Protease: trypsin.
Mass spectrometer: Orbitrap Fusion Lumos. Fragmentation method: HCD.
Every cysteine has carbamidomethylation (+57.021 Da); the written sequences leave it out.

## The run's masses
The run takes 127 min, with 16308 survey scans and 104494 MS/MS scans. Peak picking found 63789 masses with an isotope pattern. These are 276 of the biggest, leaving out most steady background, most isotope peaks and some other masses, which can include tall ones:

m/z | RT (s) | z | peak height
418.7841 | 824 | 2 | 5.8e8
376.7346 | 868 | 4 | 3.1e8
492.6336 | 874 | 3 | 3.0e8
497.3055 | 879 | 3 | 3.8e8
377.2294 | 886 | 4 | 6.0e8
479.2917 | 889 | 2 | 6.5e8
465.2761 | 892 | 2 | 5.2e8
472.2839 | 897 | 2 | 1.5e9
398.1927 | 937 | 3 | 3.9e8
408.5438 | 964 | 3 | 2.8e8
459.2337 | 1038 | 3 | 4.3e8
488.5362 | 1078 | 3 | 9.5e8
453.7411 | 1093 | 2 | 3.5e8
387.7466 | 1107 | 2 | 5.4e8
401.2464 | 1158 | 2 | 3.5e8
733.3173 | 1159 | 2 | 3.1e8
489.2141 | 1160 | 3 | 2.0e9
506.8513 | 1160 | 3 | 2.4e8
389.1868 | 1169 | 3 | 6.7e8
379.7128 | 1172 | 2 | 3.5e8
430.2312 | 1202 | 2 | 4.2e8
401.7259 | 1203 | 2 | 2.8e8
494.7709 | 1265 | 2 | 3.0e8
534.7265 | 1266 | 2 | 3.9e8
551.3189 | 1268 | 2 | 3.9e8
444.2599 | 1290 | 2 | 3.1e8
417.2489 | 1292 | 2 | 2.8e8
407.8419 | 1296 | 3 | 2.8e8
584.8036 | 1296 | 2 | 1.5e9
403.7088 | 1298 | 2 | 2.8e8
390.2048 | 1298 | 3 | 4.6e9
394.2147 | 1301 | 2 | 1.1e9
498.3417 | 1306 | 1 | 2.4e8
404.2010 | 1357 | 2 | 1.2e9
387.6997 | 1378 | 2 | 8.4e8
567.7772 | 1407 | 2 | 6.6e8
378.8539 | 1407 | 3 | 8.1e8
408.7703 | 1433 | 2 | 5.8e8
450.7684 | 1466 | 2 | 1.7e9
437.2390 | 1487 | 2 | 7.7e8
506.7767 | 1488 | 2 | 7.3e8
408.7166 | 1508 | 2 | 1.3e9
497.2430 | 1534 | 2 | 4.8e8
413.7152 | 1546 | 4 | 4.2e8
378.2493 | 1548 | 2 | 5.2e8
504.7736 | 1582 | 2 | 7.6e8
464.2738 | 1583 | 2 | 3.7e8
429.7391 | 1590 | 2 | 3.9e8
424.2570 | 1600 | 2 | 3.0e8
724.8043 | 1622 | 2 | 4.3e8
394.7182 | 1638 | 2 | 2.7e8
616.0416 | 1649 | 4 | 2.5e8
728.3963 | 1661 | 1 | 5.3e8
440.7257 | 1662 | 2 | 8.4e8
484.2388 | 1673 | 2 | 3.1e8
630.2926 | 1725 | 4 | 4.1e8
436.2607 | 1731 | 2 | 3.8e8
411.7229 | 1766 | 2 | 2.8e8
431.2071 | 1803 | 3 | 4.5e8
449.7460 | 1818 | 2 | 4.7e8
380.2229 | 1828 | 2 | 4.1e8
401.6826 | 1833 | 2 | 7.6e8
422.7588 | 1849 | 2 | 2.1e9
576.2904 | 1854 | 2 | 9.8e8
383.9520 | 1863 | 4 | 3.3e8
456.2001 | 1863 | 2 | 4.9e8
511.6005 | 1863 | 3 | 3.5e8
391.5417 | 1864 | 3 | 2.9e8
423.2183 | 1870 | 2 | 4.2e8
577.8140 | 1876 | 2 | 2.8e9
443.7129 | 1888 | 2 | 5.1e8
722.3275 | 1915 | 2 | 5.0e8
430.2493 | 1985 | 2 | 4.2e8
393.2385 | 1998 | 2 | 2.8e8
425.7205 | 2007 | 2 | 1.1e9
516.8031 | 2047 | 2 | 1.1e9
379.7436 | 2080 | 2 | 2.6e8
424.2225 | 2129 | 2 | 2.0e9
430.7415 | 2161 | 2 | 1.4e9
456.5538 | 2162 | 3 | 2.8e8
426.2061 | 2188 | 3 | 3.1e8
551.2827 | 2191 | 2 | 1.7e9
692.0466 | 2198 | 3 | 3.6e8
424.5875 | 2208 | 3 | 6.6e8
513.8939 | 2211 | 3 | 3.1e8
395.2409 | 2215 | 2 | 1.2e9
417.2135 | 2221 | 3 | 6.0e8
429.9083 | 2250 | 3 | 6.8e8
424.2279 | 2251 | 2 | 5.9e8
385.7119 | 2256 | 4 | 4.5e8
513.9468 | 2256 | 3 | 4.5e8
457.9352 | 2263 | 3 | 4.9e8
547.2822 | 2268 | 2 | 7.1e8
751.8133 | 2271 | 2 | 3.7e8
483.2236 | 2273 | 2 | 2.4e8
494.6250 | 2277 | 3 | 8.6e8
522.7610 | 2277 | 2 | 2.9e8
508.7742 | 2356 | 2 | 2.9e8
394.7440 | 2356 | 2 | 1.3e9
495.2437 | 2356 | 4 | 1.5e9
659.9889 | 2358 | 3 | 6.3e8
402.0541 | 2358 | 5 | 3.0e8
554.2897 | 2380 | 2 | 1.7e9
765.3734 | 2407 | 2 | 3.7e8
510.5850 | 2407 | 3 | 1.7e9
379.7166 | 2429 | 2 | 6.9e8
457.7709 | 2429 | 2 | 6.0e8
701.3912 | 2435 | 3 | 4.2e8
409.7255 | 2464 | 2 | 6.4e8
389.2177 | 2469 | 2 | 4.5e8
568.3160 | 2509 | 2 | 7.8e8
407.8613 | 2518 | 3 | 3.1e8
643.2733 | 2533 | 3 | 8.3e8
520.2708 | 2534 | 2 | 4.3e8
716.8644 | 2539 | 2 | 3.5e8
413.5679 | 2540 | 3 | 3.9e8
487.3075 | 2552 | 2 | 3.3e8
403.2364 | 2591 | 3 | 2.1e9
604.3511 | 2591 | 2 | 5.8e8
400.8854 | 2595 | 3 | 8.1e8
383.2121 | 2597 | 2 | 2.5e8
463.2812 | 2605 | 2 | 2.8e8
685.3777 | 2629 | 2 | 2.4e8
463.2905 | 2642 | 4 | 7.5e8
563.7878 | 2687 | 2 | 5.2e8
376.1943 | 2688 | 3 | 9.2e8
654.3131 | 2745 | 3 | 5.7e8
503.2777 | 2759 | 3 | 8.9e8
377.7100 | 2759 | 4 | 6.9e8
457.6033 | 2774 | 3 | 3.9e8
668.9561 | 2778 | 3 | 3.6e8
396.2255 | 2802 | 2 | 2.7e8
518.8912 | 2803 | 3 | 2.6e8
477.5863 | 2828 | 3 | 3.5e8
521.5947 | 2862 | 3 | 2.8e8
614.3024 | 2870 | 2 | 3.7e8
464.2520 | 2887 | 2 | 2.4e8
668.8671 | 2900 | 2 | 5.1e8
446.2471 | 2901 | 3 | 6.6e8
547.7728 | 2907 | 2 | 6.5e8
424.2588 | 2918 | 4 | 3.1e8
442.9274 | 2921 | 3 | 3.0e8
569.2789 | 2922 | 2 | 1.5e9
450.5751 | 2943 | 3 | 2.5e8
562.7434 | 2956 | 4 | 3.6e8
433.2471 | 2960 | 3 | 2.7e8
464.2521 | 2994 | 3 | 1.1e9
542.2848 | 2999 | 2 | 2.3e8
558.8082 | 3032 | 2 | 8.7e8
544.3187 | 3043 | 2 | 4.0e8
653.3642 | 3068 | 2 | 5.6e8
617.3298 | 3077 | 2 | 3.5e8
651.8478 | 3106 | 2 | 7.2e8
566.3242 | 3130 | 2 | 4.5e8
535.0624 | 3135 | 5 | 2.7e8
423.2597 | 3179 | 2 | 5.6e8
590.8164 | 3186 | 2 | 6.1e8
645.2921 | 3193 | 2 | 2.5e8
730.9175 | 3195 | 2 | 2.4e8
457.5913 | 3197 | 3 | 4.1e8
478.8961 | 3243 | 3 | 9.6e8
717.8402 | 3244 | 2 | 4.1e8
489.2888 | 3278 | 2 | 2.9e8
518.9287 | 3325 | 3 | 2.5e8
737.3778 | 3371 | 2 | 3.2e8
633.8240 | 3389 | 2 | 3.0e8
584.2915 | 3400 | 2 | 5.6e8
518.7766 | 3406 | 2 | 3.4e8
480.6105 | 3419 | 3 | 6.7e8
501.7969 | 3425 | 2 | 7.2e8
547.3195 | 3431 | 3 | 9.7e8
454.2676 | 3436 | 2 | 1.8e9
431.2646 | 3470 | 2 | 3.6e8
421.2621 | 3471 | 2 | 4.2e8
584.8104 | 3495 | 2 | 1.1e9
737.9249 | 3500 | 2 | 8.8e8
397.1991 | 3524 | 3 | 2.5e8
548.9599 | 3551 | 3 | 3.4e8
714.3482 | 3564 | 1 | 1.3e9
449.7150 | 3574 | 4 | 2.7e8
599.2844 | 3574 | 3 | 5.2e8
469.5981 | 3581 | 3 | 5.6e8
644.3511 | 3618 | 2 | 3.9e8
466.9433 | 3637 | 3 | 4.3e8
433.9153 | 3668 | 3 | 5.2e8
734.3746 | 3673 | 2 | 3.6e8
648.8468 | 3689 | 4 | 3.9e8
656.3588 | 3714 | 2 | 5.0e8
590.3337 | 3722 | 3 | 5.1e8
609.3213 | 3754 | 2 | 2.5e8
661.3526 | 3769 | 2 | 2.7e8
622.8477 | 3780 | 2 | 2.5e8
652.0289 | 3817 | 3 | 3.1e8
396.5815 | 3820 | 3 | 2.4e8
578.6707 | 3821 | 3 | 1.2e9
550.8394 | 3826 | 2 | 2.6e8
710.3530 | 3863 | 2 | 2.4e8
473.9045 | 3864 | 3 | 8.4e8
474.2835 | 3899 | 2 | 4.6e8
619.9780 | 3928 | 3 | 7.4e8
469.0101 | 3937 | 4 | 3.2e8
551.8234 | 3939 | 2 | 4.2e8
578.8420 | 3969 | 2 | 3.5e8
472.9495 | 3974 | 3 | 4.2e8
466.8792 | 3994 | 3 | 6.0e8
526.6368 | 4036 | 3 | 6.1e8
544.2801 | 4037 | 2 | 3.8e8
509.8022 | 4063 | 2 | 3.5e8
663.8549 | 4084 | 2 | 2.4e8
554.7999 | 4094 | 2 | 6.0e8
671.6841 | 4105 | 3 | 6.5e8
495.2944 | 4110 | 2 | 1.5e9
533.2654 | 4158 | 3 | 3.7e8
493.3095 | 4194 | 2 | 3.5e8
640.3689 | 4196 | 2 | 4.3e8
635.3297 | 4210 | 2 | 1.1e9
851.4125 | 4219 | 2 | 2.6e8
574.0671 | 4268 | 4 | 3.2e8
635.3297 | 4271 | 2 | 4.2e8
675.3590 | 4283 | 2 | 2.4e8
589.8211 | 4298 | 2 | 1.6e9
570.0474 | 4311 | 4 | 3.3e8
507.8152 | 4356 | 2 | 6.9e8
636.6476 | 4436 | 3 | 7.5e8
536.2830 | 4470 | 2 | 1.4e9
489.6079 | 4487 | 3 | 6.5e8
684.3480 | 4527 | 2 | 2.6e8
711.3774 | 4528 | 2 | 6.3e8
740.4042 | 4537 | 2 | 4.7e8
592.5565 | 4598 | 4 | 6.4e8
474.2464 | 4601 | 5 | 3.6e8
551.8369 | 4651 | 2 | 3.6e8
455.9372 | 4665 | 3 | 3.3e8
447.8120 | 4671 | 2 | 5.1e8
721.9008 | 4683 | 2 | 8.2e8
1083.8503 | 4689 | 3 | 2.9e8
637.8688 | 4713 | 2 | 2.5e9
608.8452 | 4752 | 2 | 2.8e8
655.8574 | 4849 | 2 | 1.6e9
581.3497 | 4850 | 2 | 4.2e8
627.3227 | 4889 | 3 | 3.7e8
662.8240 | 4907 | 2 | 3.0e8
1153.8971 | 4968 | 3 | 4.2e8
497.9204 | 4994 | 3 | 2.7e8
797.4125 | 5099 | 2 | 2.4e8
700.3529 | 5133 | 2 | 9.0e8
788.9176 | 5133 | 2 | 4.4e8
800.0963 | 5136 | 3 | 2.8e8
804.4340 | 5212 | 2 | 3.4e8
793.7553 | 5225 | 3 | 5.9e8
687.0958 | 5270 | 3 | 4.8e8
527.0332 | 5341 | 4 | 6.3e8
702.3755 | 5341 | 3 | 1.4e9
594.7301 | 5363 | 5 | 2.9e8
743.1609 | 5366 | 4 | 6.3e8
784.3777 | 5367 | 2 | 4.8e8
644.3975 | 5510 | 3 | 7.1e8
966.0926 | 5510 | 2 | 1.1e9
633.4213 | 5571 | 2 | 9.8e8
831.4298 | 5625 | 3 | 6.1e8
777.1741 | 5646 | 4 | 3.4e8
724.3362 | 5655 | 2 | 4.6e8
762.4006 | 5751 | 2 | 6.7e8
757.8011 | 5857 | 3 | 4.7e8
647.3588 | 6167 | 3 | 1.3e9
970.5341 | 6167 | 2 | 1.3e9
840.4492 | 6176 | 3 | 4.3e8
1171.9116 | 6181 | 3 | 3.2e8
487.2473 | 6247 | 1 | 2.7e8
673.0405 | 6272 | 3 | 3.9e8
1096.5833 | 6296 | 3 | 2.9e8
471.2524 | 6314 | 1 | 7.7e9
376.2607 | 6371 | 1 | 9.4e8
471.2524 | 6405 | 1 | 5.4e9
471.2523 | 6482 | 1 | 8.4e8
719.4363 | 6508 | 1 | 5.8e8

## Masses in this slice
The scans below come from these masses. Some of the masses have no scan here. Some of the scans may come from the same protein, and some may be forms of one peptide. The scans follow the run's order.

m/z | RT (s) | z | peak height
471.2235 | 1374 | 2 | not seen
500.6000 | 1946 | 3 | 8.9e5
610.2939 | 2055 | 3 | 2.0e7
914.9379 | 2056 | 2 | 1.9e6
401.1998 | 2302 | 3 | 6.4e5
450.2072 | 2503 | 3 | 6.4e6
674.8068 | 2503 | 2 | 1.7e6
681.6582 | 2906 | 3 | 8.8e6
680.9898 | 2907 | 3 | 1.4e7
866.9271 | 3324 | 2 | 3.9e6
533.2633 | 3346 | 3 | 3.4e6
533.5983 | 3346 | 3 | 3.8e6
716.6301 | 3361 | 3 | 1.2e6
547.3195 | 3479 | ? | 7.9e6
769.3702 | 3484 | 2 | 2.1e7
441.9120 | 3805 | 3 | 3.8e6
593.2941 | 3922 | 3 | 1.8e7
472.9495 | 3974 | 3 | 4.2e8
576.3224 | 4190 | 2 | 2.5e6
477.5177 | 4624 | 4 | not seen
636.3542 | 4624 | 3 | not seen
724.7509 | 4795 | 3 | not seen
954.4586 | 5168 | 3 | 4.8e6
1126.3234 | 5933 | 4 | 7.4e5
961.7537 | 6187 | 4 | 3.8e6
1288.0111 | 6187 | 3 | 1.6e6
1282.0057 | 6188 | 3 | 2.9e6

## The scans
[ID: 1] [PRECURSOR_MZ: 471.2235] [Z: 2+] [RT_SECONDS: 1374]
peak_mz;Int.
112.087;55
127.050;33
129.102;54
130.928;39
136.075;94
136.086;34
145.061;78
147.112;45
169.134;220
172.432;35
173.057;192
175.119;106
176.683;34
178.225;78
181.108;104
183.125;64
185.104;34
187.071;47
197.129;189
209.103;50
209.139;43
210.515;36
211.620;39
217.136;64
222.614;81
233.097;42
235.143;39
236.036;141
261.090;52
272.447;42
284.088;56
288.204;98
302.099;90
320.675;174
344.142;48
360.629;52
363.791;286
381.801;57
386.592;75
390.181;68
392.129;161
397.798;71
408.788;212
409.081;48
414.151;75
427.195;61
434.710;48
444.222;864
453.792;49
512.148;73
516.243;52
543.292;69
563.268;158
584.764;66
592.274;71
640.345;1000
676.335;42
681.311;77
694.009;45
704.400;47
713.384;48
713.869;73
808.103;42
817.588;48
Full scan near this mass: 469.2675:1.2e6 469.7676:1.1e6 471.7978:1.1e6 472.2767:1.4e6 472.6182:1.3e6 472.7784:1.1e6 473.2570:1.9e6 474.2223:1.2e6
Likeliest peptide: DGEPVPGDR
Reliability: 95%
Fragment assignments:
112.087: imm(R-NH3)
145.061: a2
169.134: internal-PV-CO
173.057: b2
175.119: y1
187.071: internal-GE
197.129: internal-PV
222.614: y4²⁺
284.088: b3-H2O
302.099: b3
320.675: y6²⁺
427.195: y4-NH3
444.222: y4
543.292: y5
640.345: y6

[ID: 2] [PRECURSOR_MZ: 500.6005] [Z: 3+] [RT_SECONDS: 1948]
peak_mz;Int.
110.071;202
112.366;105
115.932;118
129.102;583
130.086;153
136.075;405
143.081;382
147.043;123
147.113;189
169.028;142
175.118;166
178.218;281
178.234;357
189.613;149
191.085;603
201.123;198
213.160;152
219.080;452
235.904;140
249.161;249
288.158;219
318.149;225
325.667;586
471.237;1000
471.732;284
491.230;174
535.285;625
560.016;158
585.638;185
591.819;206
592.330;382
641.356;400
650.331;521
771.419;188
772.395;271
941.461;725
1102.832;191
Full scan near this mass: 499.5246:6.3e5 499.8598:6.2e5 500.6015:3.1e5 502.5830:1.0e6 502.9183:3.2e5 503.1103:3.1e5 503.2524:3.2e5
Likeliest peptide: SMVIKPGHPQSYR
Reliability: 99%
Fragment assignments:
110.071: imm(H)
136.075: imm(Y)
175.118: y1
191.085: a2
213.160: internal-VI
219.080: b2
318.149: b3
325.667: y5²⁺
471.237: y8²⁺
535.285: y9²⁺
591.819: y10²⁺
641.356: y11²⁺
650.331: y5
941.461: y8

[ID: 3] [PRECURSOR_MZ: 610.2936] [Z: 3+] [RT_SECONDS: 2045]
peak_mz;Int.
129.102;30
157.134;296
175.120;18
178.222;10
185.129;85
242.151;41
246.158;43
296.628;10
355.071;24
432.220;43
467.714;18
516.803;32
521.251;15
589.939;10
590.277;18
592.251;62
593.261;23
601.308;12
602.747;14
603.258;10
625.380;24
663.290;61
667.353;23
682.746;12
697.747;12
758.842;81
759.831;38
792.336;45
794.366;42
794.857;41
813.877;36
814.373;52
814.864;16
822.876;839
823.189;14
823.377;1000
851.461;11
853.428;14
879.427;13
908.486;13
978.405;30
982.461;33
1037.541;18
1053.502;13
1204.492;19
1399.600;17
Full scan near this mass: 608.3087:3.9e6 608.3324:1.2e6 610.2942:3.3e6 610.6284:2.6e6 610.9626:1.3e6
Likeliest peptide: ALGAGRVPEGEEACGEAR
Reliability: 99%
Fragment assignments:
157.134: a2
175.120: y1
185.129: b2
242.151: b3
246.158: y2
296.628: y5²⁺
432.220: y4
592.251: y5
602.747: y11²⁺
625.380: b7
663.290: y6
758.842: y14²⁺
792.336: y7
794.366: y15²⁺
813.877: y16-H2O²⁺
814.373: y16-NH3²⁺
822.876: y16²⁺
823.377: y16²⁺ iso1
851.461: b9
879.427: y17²⁺
908.486: b10
978.405: y9
1037.541: b11
1204.492: y11

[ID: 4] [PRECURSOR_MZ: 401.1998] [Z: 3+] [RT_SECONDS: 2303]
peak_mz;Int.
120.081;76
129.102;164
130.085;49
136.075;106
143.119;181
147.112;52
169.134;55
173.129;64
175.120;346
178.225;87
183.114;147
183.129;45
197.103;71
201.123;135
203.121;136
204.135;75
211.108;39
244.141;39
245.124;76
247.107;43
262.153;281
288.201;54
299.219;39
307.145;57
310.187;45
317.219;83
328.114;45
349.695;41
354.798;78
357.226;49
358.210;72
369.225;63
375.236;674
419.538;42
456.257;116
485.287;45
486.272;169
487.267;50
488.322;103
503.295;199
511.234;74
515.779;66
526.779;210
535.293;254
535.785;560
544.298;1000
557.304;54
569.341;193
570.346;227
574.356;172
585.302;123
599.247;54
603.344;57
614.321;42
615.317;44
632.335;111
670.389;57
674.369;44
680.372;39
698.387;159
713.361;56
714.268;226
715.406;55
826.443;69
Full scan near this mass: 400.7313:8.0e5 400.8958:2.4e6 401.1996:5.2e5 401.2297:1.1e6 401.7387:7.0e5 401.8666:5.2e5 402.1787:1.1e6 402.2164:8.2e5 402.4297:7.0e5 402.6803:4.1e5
Likeliest peptide: DDRPN[+0.9840]DLSLR
Reliability: 95%
Fragment assignments:
175.120: y1
288.201: y2
328.114: internal-PN[+0.9840]D
357.226: y3-H2O
358.210: y3-NH3
375.236: y3
486.272: y8²⁺
488.322: y4
599.247: b5
603.344: y5
714.268: b6

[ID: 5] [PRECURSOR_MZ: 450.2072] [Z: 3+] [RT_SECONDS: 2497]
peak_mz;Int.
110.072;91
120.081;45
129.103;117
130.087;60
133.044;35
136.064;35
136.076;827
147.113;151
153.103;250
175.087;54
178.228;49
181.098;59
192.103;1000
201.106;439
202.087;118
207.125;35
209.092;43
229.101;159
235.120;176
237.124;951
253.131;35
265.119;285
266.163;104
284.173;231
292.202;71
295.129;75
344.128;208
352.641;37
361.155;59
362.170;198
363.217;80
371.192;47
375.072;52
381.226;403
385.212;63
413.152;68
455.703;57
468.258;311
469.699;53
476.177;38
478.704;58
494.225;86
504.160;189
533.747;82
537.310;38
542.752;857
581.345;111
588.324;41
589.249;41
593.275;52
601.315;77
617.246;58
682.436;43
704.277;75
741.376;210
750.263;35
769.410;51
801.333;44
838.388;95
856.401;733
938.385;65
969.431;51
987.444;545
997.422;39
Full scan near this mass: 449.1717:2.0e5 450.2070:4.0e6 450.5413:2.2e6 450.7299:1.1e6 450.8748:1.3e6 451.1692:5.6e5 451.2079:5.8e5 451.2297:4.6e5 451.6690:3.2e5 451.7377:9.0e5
Likeliest peptide: YTPMDCISPHK
Reliability: 99%
Fragment assignments:
110.072: imm(H)
129.103: y1-H2O
130.087: y1-NH3
133.044: imm(C(cam))
136.076: imm(Y)
147.113: y1
201.106: internal-PM-CO
207.125: internal-PH-CO
229.101: internal-PM
235.120: internal-PH
237.124: a2
265.119: b2
266.163: y2-H2O
284.173: y2
344.128: internal-PMD
361.155: internal-CIS
362.170: b3
363.217: y3-H2O
371.192: y6²⁺
381.226: y3
468.258: y4
494.225: y8²⁺
504.160: internal-PMDC
533.747: y9-H2O²⁺
542.752: y9²⁺
581.345: y5
593.275: y10²⁺
617.246: internal-PMDCI
704.277: internal-PMDCIS
741.376: y6
750.263: b6-H2O
838.388: y7-H2O
856.401: y7
969.431: y8-H2O
987.444: y8

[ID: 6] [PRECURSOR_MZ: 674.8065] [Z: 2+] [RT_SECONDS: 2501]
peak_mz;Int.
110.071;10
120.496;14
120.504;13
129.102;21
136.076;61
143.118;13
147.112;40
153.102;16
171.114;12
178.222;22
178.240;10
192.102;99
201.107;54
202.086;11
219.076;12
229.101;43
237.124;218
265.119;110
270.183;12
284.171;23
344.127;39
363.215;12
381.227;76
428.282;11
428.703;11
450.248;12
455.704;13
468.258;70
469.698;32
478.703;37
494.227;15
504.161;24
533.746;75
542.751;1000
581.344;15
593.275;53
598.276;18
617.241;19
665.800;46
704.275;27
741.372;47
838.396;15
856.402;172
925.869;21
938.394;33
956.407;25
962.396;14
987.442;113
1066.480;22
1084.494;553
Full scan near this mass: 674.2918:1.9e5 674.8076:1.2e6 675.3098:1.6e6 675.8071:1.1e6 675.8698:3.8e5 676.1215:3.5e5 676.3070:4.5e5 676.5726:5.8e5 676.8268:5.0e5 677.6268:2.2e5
The same neutral mass as scan 5, in a different charge state and at about the same time. Shared peaks include that scan's y4, y5, y6, y7, y8, y8²⁺, y9²⁺ and y10²⁺.
Likeliest peptide: YTPMDCISPHK
Reliability: 99%
Fragment assignments:
110.071: imm(H)
129.102: y1-H2O
136.076: imm(Y)
147.112: y1
201.107: internal-PM-CO
229.101: internal-PM
237.124: a2
265.119: b2
284.171: y2
344.127: internal-PMD
363.215: y3-H2O
381.227: y3
428.703: y7²⁺
450.248: y4-H2O
468.258: y4
494.227: y8²⁺
504.161: internal-PMDC
533.746: y9-H2O²⁺
542.751: y9²⁺
581.344: y5
593.275: y10²⁺
617.241: internal-PMDCI
665.800: precursor-H2O²⁺
704.275: internal-PMDCIS
741.372: y6
838.396: y7-H2O
856.402: y7
987.442: y8
1066.480: y9-H2O
1084.494: y9

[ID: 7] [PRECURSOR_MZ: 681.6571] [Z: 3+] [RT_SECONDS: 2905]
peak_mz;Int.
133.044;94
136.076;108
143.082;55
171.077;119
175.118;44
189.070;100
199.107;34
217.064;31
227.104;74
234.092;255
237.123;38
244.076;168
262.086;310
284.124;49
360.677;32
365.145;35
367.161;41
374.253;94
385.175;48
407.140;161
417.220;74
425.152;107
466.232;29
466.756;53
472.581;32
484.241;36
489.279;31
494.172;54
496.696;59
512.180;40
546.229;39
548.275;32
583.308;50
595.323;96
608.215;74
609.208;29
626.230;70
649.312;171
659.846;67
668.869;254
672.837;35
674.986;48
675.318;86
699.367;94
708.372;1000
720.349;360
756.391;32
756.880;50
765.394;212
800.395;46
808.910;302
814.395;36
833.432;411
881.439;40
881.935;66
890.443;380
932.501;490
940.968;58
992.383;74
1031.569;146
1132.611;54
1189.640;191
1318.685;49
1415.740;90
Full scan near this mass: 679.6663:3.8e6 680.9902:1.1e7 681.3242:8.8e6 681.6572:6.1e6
Likeliest peptide: CTYSNPEGTVVLACDKAR picked at isotope +2
Reliability: 99%
Fragment assignments:
133.044: a1
136.076: imm(Y)
175.118: y1
199.107: internal-PE-CO
227.104: internal-PE
234.092: a2
244.076: b2-H2O
262.086: b2
284.124: internal-PEG
360.677: y6²⁺
365.145: internal-YSN
374.253: y3
385.175: internal-PEGT
407.140: b3-H2O
417.220: y7²⁺
425.152: b3
466.756: y8²⁺
484.241: internal-PEGTV
489.279: y4
494.172: b4-H2O
512.180: b4
583.308: internal-PEGTVV
595.323: y11²⁺
608.215: b5-H2O
626.230: b5
649.312: y5
659.846: y12²⁺
674.986: precursor-H2O³⁺
675.318: precursor-NH3³⁺
699.367: y13-H2O²⁺
708.372: y13²⁺
720.349: y6
756.391: y14-H2O²⁺
756.880: y14-NH3²⁺
765.394: y14²⁺
800.395: y15-NH3²⁺
808.910: y15²⁺
833.432: y7
881.439: y16-H2O²⁺
881.935: y16-NH3²⁺
890.443: y16²⁺
932.501: y8
940.968: y17²⁺
992.383: b9-H2O
1031.569: y9
1132.611: y10
1189.640: y11
1318.685: y12
1415.740: y13

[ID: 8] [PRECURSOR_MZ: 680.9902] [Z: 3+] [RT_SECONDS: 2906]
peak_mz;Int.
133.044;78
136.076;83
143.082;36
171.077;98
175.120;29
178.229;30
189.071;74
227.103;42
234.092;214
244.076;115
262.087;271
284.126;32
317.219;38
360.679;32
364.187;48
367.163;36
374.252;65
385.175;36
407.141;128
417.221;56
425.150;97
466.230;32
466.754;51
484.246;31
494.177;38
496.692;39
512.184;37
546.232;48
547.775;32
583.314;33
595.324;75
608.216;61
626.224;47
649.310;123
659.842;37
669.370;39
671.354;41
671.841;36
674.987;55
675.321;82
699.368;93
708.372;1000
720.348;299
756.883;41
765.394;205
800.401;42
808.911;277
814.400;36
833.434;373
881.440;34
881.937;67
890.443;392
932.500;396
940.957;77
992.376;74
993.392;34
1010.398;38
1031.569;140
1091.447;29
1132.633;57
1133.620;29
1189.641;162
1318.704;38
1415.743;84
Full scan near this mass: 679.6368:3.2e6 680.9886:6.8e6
Likeliest peptide: CTYSNPEGTVVLACDKAR
Reliability: 99%
Fragment assignments:
133.044: a1
136.076: imm(Y)
175.120: y1
227.103: internal-PE
234.092: a2
244.076: b2-H2O
262.087: b2
284.126: internal-PEG
360.679: y6²⁺
374.252: y3
385.175: internal-PEGT
407.141: b3-H2O
417.221: y7²⁺
425.150: b3
466.754: y8²⁺
484.246: internal-PEGTV
494.177: b4-H2O
512.184: b4
583.314: internal-PEGTVV
595.324: y11²⁺
608.216: b5-H2O
626.224: b5
649.310: y5
659.842: y12²⁺
674.987: precursor-H2O³⁺
675.321: precursor-NH3³⁺
699.368: y13-H2O²⁺
708.372: y13²⁺
720.348: y6
756.883: y14-NH3²⁺
765.394: y14²⁺
800.401: y15-NH3²⁺
808.911: y15²⁺
833.434: y7
881.440: y16-H2O²⁺
881.937: y16-NH3²⁺
890.443: y16²⁺
932.500: y8
940.957: y17²⁺
992.376: b9-H2O
1010.398: b9
1031.569: y9
1091.447: b10-H2O
1189.641: y11
1415.743: y13

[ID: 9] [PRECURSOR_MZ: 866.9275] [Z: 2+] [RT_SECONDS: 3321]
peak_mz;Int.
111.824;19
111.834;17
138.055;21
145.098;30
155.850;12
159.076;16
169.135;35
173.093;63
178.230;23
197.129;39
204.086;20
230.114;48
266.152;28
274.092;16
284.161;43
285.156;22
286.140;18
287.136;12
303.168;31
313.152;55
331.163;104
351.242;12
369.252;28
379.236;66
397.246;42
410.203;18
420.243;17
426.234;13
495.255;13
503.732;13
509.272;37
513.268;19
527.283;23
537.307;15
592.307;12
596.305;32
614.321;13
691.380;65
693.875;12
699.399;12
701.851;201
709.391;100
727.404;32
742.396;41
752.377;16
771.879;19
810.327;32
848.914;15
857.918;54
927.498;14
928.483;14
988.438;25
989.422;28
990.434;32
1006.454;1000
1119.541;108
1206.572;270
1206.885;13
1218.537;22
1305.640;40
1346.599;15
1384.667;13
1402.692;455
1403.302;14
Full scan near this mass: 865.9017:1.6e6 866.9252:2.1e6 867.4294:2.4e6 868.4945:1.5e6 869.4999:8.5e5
Likeliest peptide: TAGTPVSIPVCDDSSVK
Reliability: 99%
Fragment assignments:
145.098: a2
159.076: internal-GT
169.135: internal-PV-CO
173.093: b2
197.129: internal-PV
230.114: b3
266.152: internal-PVS-H2O
284.161: internal-PVS
303.168: a4
313.152: b4-H2O
331.163: b4
397.246: internal-PVSI
410.203: b5-H2O
420.243: y4
503.732: y9²⁺
509.272: b6-H2O
527.283: b6
596.305: b7-H2O
614.321: b7
701.851: y13²⁺
709.391: b8-H2O
727.404: b8
752.377: y14²⁺
771.879: y15-H2O²⁺
810.327: y7
857.918: precursor-H2O²⁺
988.438: y9-H2O
989.422: y9-NH3
990.434: y9-NH3 iso1
1006.454: y9
1119.541: y10
1206.572: y11
1305.640: y12
1402.692: y13

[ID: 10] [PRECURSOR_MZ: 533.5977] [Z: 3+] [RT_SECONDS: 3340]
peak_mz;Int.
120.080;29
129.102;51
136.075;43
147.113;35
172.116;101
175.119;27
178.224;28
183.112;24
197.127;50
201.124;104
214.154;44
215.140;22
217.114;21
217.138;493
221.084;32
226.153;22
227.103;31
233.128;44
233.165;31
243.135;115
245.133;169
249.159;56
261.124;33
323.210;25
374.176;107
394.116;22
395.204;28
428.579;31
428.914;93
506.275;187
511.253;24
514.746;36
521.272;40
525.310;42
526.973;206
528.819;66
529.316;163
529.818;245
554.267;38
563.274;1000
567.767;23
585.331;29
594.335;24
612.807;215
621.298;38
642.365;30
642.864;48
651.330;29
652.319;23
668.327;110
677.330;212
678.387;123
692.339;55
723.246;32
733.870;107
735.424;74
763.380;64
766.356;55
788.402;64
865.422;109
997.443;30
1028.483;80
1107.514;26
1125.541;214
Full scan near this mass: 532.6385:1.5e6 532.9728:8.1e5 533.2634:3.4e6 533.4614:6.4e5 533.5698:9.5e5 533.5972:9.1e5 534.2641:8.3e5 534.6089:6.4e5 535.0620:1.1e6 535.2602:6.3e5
Likeliest peptide: MLEVPYVDRSTCK picked at isotope +1
Reliability: 99%
Fragment assignments:
129.102: y1-H2O
136.075: imm(Y)
147.113: y1
197.127: internal-VP
215.140: internal-LE-CO
217.138: a2
233.128: internal-PY-CO
243.135: internal-LE
245.133: b2
261.124: internal-PY
374.176: b3
514.746: y8²⁺
554.267: y9-H2O²⁺
563.274: y9²⁺
612.807: y10²⁺
651.330: y5
668.327: y11-H2O²⁺
677.330: y11²⁺
733.870: y12²⁺
766.356: y6
865.422: y7
1028.483: y8
1125.541: y9

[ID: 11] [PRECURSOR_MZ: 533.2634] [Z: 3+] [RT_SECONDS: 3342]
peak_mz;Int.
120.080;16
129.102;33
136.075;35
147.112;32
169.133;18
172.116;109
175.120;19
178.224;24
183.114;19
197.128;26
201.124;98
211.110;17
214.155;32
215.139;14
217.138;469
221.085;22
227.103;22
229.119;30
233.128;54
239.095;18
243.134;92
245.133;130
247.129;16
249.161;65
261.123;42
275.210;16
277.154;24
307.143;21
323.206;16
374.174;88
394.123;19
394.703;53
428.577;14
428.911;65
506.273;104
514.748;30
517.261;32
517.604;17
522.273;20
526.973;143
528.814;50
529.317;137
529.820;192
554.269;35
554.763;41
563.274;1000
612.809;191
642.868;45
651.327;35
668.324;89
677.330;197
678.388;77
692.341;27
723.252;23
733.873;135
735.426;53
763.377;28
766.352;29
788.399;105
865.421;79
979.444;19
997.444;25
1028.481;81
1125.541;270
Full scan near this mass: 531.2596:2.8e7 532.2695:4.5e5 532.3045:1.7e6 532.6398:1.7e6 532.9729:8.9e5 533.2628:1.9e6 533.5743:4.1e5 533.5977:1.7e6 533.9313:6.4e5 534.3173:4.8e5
Likeliest peptide: MLEVPYVDRSTCK
Reliability: 99%
Fragment assignments:
129.102: y1-H2O
136.075: imm(Y)
147.112: y1
169.133: internal-VP-CO
197.128: internal-VP
201.124: internal-EV-CO
211.110: internal-EV-H2O
215.139: internal-LE-CO
217.138: a2
229.119: internal-EV
233.128: internal-PY-CO
243.134: internal-LE
245.133: b2
261.123: internal-PY
307.143: y2
374.174: b3
514.748: y8²⁺
554.269: y9-H2O²⁺
554.763: y9-NH3²⁺
563.274: y9²⁺
612.809: y10²⁺
651.327: y5
668.324: y11-H2O²⁺
677.330: y11²⁺
733.873: y12²⁺
766.352: y6
865.421: y7
1028.481: y8
1125.541: y9

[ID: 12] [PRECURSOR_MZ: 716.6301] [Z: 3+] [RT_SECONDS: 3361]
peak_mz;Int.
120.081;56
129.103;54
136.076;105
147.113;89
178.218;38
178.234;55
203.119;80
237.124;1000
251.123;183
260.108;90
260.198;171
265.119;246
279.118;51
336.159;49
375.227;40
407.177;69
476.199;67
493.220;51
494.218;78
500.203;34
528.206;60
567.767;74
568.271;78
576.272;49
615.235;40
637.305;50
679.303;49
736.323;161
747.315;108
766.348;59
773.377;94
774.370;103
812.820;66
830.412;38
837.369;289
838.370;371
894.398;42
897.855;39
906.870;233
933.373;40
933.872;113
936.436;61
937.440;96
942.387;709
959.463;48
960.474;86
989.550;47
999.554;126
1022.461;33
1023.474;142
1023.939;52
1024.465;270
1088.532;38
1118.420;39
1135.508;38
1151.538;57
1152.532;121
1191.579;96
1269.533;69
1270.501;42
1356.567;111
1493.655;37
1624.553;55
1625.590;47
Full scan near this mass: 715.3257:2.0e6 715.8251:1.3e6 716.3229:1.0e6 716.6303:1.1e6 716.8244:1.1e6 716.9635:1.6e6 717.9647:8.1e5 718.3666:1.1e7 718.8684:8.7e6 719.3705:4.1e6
Likeliest peptide: TYAGMMHSSCQQEMMDIK
Reliability: 99%
Fragment assignments:
129.103: y1-H2O
136.076: imm(Y)
147.113: y1
237.124: a2
260.108: internal-AGM
260.198: y2
265.119: b2
336.159: b3
375.227: y3
637.305: y5
747.315: y12²⁺
766.348: y6
894.398: y7
897.855: y15-H2O²⁺
906.870: y15²⁺
933.373: y16-H2O²⁺
933.872: y16-NH3²⁺
942.387: y16²⁺
1022.461: y8
1269.533: y10
1356.567: y11
1625.590: b14-NH3

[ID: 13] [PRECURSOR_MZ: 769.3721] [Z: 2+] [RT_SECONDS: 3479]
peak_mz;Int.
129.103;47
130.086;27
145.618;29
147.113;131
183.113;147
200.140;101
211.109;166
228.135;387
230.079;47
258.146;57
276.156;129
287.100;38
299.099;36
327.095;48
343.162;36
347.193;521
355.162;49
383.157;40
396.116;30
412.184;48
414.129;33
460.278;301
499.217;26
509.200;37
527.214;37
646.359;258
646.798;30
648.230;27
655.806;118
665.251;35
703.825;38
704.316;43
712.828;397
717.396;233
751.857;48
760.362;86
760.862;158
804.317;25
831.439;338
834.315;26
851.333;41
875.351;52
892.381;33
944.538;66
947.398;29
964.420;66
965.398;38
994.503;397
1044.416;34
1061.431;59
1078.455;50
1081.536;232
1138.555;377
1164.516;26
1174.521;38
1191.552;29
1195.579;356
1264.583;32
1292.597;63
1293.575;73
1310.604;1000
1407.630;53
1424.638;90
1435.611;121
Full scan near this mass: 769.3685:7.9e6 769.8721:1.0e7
Likeliest peptide: LNN[+0.9840]GGSYNAWIAEK
Reliability: 99%
Fragment assignments:
129.103: y1-H2O
130.086: y1-NH3
147.113: y1
200.140: a2
211.109: b2-NH3
228.135: b2
230.079: internal-NN[+0.9840]
258.146: y2-H2O
276.156: y2
287.100: internal-NN[+0.9840]G
343.162: b3
347.193: y3
383.157: b4-NH3
460.278: y4
527.214: b6-NH3
646.359: y5
646.798: y12-H2O²⁺
655.806: y12²⁺
703.825: y13-H2O²⁺
704.316: y13-NH3²⁺
712.828: y13²⁺
717.396: y6
760.362: precursor-H2O²⁺
760.862: precursor-NH3²⁺
804.317: b8-NH3
831.439: y7
875.351: b9-NH3
892.381: b9
994.503: y8
1061.431: b10-NH3
1078.455: b10
1081.536: y9
1138.555: y10
1174.521: b11-NH3
1191.552: b11
1195.579: y11
1292.597: y12-H2O
1293.575: y12-NH3
1310.604: y12
1407.630: y13-NH3
1424.638: y13

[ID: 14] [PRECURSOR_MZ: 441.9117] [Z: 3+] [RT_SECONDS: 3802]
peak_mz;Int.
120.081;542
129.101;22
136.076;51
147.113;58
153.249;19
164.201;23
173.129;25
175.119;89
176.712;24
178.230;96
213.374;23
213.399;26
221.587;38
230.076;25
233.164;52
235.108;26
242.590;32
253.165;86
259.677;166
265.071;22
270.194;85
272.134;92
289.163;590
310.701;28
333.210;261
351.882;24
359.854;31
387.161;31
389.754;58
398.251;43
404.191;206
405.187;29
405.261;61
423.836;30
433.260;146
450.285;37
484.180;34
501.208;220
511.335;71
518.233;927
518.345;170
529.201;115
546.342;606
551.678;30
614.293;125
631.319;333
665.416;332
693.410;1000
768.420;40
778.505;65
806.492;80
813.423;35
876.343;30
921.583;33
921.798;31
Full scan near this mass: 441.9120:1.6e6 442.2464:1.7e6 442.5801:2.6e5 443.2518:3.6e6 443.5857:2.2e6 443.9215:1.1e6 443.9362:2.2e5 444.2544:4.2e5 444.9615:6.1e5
Likeliest peptide: LRYLFLNDNR
Reliability: 99%
Fragment assignments:
120.081: imm(F)
136.076: imm(Y)
175.119: y1
230.076: internal-ND
253.165: b2-NH3
270.194: b2
272.134: y2-NH3
289.163: y2
387.161: y3-NH3
404.191: y3
405.261: a3
433.260: b3
501.208: y4-NH3
518.233: y4
518.345: a4
546.342: b4
614.293: y5-NH3
631.319: y5
665.416: a5
693.410: b5
778.505: a6
806.492: b6

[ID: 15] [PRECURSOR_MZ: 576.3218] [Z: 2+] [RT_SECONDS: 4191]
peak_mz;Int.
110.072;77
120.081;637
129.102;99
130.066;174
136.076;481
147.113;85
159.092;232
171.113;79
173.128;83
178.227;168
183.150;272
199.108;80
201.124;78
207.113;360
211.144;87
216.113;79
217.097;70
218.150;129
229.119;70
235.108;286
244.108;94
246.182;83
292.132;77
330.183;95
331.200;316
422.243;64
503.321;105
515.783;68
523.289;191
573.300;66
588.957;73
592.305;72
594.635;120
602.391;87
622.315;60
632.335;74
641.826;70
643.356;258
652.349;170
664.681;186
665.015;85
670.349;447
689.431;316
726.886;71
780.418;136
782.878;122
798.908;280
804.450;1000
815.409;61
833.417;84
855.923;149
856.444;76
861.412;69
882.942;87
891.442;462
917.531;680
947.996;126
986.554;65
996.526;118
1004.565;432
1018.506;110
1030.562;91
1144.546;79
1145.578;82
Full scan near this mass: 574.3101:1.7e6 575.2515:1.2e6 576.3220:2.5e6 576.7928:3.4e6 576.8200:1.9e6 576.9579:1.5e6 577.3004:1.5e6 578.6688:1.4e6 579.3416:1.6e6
Likeliest peptide: FSIDSVTGVVK
Reliability: 99%
Fragment assignments:
120.081: imm(F)
129.102: y1-H2O
147.113: y1
207.113: a2
217.097: b2-H2O
235.108: b2
246.182: y2
330.183: b3-H2O
503.321: y5
602.391: y6
804.450: y8
917.531: y9
986.554: y10-H2O
1004.565: y10

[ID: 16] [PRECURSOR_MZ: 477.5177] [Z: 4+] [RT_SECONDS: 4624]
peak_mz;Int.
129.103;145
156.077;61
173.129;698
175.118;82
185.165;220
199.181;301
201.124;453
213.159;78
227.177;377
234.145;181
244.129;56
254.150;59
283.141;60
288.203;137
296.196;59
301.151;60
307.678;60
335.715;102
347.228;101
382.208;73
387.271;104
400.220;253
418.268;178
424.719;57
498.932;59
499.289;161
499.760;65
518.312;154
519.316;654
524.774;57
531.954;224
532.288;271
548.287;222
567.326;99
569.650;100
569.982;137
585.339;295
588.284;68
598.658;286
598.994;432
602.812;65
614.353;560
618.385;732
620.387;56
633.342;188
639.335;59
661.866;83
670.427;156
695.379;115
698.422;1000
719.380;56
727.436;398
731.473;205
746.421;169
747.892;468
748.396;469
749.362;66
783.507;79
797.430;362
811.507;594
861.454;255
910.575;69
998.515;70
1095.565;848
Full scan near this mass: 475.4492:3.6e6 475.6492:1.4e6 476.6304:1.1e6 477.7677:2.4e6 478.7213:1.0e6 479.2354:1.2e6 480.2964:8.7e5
Likeliest peptide: LSLVGDKVPHDLDMVLR
Reliability: 99%
Fragment assignments:
173.129: a2
175.118: y1
201.124: b2
288.203: y2
296.196: b3-H2O
301.151: internal-GDK
387.271: y3
400.220: internal-VGDK
498.932: y13³⁺
499.760: y8²⁺
518.312: y4
531.954: y14³⁺
532.288: y14³⁺ iso1
548.287: y9²⁺
569.650: y15³⁺
569.982: y15³⁺ iso1
598.658: y16³⁺
598.994: y16³⁺ iso1
633.342: y5
661.866: y11²⁺
695.379: b13²⁺
719.380: y12²⁺
746.421: y6
747.892: y13²⁺
748.396: y13²⁺ iso1
797.430: y14²⁺
861.454: y7
998.515: y8
1095.565: y9
Probable co-eluting peptide: IRVESLLVTAISK (3+), giving y2 234.145, y3 347.228, y4 418.268, y5 519.316, b5 585.339, y6 618.385, b6 698.422, y7 731.473, b7 811.507, b8 910.575

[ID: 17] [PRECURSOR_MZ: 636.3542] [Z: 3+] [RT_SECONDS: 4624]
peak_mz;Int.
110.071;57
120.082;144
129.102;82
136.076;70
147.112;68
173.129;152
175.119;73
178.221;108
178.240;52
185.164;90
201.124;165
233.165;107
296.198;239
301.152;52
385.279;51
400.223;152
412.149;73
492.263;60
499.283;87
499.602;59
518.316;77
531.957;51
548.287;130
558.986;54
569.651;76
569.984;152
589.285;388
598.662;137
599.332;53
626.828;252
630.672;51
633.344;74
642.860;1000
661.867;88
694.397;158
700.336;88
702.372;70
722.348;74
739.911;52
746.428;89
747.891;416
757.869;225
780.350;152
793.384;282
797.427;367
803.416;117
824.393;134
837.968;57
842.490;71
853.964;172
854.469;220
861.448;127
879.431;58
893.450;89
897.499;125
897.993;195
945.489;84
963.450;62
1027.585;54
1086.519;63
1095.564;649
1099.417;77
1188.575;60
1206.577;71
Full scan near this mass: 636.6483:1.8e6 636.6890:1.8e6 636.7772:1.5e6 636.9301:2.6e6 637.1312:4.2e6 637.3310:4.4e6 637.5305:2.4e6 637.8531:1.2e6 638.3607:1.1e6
Same neutral mass as scan 16, at another charge and at about the same time. Shared peaks include scan 16's y9, y9²⁺, y11²⁺, y13²⁺, y14²⁺, y14³⁺, y15³⁺ and y16³⁺.
Likeliest peptide: LSLVGDKVPHDLDMVLR
Reliability: 99%
Fragment assignments:
110.071: imm(H)
173.129: a2
175.119: y1
201.124: b2
296.198: b3-H2O
301.152: internal-GDK
400.223: internal-VGDK
518.316: y4
531.957: y14³⁺
548.287: y9²⁺
569.651: y15³⁺
569.984: y15³⁺ iso1
598.662: y16³⁺
630.672: precursor-NH3³⁺
633.344: y5
661.867: y11²⁺
746.428: y6
747.891: y13²⁺
797.427: y14²⁺
853.964: y15²⁺
854.469: y15²⁺ iso1
861.448: y7
897.499: y16²⁺
897.993: y16²⁺ iso1
1095.564: y9
Probable co-eluting peptide: LFTFHADICTLPDTEK (3+), giving y1 147.112, y5 589.285, y6 702.372, y7 803.416, b8 945.489, y8 963.450

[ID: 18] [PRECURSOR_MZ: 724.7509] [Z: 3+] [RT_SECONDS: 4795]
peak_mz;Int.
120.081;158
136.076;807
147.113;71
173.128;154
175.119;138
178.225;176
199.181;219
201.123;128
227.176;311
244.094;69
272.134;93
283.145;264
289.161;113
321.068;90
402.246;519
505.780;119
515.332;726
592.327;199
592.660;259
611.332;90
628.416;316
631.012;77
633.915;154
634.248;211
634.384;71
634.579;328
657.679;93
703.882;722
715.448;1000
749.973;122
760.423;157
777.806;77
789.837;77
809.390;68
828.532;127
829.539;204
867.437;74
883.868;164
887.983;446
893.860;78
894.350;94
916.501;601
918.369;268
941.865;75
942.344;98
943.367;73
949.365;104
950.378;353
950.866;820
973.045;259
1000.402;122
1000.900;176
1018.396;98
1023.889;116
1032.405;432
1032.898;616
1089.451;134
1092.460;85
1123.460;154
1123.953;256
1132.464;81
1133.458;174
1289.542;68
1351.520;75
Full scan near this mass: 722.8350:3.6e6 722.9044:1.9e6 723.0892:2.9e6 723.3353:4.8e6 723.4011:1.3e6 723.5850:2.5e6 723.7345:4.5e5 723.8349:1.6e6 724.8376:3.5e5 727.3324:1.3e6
Likeliest peptide: ILLGPGTLPALDNPPIRGGGSR picked at isotope +1
Reliability: 90%
Fragment assignments:
175.119: y1
199.181: a2
227.176: b2
505.780: y10²⁺
611.332: y19³⁺
703.882: y14²⁺
760.423: y15²⁺
887.983: y18²⁺
916.501: y19²⁺
973.045: y20²⁺

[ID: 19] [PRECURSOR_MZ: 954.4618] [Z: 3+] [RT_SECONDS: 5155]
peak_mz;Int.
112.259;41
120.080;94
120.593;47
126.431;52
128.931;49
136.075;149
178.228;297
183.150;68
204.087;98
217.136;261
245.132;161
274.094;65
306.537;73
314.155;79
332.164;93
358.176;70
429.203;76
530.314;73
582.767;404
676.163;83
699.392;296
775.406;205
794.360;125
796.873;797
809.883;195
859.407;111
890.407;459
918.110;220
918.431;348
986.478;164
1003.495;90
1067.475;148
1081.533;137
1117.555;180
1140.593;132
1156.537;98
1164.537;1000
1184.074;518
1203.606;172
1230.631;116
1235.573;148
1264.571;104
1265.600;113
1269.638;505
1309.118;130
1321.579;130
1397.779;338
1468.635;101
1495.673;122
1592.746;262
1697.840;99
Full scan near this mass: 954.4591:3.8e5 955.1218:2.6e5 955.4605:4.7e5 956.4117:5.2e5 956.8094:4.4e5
Likeliest peptide: MLSYPGAGHLIEPPYAPLCCVSWSR
Reliability: 90%
Fragment assignments:
136.075: imm(Y)
217.136: a2
245.132: b2
314.155: b3-H2O
332.164: b3
358.176: internal-PPY
582.767: y9²⁺
794.360: y6
796.873: y13²⁺
1067.475: y8
1140.593: b11
1164.537: y9
1184.074: y21²⁺
1235.573: y10
1265.600: y22²⁺
1269.638: b12
1309.118: y23²⁺
1495.673: y12
1592.746: y13
1697.840: b16

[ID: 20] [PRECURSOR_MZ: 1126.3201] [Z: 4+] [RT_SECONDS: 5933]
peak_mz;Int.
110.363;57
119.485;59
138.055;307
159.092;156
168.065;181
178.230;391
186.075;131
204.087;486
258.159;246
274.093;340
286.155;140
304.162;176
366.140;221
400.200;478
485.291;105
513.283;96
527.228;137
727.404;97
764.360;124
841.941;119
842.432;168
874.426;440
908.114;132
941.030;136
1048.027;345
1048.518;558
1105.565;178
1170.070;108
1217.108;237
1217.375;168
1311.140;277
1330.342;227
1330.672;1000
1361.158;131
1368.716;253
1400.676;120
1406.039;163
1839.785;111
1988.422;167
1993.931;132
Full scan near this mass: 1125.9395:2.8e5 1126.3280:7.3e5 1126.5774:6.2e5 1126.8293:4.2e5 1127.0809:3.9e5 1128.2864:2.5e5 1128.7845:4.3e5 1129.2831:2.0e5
Likeliest peptide: WVNLPEETLLRPAYVVPWQ[+0.9840]DPWEPFYVAGGKVPTFDER
Reliability: 35%
Close rivals: WVNLPEETLLRPAYVVPWQDPWEPFYVAGGKVPTFDER picked at isotope +1 (confidence 5%)
Deamidation and a 13C precursor both add about 1 Da.
Fragment assignments (best match):
159.092: imm(W)
258.159: a2
286.155: b2
304.162: y2
400.200: b3
485.291: a4
513.283: b4
764.360: y6
841.941: b14²⁺
941.030: b16²⁺
1048.027: y18²⁺
1105.565: y10
1170.070: y20²⁺
1330.672: y34³⁺
1361.158: y23²⁺

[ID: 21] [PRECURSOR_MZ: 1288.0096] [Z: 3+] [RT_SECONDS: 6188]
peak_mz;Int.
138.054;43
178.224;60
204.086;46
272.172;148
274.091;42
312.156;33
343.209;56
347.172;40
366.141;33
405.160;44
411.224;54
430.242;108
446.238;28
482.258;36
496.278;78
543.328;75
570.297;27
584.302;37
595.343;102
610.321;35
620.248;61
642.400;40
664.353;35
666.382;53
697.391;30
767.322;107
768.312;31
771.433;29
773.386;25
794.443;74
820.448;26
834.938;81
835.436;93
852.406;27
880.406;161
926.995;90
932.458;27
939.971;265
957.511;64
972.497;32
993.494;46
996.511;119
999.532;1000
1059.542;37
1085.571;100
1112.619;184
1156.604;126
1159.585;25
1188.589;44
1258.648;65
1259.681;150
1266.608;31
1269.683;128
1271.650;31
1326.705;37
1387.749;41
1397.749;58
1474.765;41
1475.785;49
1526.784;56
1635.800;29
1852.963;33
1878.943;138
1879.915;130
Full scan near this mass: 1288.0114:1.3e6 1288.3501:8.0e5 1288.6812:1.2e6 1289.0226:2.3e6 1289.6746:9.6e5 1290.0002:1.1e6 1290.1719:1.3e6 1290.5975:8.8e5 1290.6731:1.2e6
Likeliest peptide: ALPDVVAQYQALGAELNVLP[+15.9949]FCSQFIPMEVISAPR picked at isotope +2
Reliability: 99%
Fragment assignments:
272.172: y2
312.156: internal-PDV
343.209: y3
411.224: internal-PDVV
430.242: y4
496.278: b5
543.328: y5
570.297: internal-PMEVI
595.343: b6
610.321: internal-PDVVAQ
642.400: y6
666.382: b7
771.433: y7
794.443: b8
957.511: b9
999.532: y9
1085.571: b10
1112.619: y10
1156.604: b11
1258.648: y22-H2O²⁺
1259.681: y11
1269.683: b12
1326.705: b13
1387.749: y12
1397.749: b14
1474.765: y13
1526.784: b15
1852.963: b18

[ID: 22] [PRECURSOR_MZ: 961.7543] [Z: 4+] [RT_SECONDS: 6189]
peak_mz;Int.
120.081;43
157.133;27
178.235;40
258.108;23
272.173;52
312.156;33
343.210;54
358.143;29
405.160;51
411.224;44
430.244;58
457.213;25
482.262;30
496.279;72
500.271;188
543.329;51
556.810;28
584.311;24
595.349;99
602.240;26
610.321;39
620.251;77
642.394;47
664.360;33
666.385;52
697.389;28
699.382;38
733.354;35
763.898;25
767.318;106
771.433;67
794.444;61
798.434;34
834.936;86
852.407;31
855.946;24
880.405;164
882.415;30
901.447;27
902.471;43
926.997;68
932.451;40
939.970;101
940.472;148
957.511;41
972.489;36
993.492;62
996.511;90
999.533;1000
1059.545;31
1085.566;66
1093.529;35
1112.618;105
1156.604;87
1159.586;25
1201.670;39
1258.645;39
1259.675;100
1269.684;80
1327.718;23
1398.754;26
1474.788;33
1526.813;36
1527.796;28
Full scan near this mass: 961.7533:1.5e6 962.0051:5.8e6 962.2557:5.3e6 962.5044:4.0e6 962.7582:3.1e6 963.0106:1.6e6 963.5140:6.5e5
Likeliest peptide: ALPDVVAQYQALGAELNVLPFCSQFIPMEVISAPR
Reliability: 99%
Fragment assignments:
120.081: imm(F)
157.133: a2
258.108: internal-GAE
272.173: y2
312.156: internal-PDV
343.210: y3
358.143: internal-PME
405.160: internal-PFC
411.224: internal-PDVV
430.244: y4
457.213: internal-PMEV
482.262: internal-PDVVA
496.279: b5
500.271: y9²⁺
543.329: y5
556.810: y10²⁺
595.349: b6
610.321: internal-PDVVAQ
620.251: internal-PFCSQ
642.394: y6
666.385: b7
767.318: internal-PFCSQF
771.433: y7
794.444: b8
902.471: y8
939.970: y16²⁺
940.472: b9-NH3
957.511: b9
996.511: y17²⁺
999.533: y9
1085.566: b10
1112.618: y10
1156.604: b11
1259.675: y11
1269.684: b12
1474.788: y13
1526.813: b15

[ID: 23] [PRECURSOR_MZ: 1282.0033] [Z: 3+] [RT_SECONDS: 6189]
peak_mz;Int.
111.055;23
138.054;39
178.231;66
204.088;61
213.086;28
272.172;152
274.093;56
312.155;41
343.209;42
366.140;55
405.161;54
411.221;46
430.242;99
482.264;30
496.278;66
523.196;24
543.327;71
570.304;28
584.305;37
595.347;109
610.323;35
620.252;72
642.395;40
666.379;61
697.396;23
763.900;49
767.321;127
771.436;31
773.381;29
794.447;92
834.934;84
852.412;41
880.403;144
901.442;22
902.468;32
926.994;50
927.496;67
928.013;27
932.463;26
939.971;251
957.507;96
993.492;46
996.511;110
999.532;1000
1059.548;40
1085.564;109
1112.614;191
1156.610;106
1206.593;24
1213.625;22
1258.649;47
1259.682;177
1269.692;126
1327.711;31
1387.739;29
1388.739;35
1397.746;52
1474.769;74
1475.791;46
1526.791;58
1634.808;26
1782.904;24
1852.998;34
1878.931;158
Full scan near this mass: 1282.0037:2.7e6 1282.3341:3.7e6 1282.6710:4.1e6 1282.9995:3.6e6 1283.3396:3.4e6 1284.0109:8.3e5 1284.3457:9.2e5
Same neutral mass as scan 22, at another charge and at about the same time. Shared peaks include scan 22's y7, y8, y9, y10, y11, y13, y16²⁺ and y17²⁺.
Likeliest peptide: ALPDVVAQYQALGAELNVLPFCSQFIPMEVISAPR
Reliability: 99%
Fragment assignments:
213.086: internal-PD
272.172: y2
312.155: internal-PDV
343.209: y3
405.161: internal-PFC
430.242: y4
482.264: internal-PDVVA
496.278: b5
523.196: internal-FCSQ
543.327: y5
595.347: b6
610.323: internal-PDVVAQ
620.252: internal-PFCSQ
642.395: y6
666.379: b7
767.321: internal-PFCSQF
771.436: y7
794.447: b8
902.468: y8
939.971: y16²⁺
957.507: b9
996.511: y17²⁺
999.532: y9
1085.564: b10
1112.614: y10
1156.610: b11
1259.682: y11
1269.692: b12
1387.739: y12
1388.739: y12 iso1
1397.746: b14
1474.769: y13
1526.791: b15
1634.808: y14
1852.998: b18
1878.931: y16

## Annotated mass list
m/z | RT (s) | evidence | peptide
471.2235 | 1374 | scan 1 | DGEPVPGDR
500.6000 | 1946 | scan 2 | SMVIKPGHPQSYR
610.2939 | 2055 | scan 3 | ALGAGRVPEGEEACGEAR
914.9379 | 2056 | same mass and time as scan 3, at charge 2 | ALGAGRVPEGEEACGEAR
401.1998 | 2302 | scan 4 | DDRPN[+0.9840]DLSLR
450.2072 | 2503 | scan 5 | YTPMDCISPHK
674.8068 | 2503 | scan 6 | YTPMDCISPHK
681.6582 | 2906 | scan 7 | CTYSNPEGTVVLACDKAR picked at isotope +2
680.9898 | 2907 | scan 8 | CTYSNPEGTVVLACDKAR
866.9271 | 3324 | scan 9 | TAGTPVSIPVCDDSSVK
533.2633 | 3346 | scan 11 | MLEVPYVDRSTCK
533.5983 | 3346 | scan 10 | MLEVPYVDRSTCK picked at isotope +1
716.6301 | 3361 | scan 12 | TYAGMMHSSCQQEMMDIK
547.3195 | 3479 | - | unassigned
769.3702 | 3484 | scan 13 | LNN[+0.9840]GGSYNAWIAEK
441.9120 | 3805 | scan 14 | LRYLFLNDNR
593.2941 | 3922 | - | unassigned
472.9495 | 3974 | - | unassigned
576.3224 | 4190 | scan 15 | FSIDSVTGVVK
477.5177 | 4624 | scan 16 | LSLVGDKVPHDLDMVLR
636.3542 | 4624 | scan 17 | LSLVGDKVPHDLDMVLR
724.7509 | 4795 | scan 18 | ILLGPGTLPALDNPPIRGGGSR picked at isotope +1
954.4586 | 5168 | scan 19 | MLSYPGAGHLIEPPYAPLCCVSWSR
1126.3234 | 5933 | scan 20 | WVNLPEETLLRPAYVVPWQ[+0.9840]DPWEPFYVAGGKVPTFDER (only a guess)
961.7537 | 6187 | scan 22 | ALPDVVAQYQALGAELNVLPFCSQFIPMEVISAPR
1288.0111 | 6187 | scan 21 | ALPDVVAQYQALGAELNVLP[+15.9949]FCSQFIPMEVISAPR picked at isotope +2
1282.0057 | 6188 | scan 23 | ALPDVVAQYQALGAELNVLPFCSQFIPMEVISAPR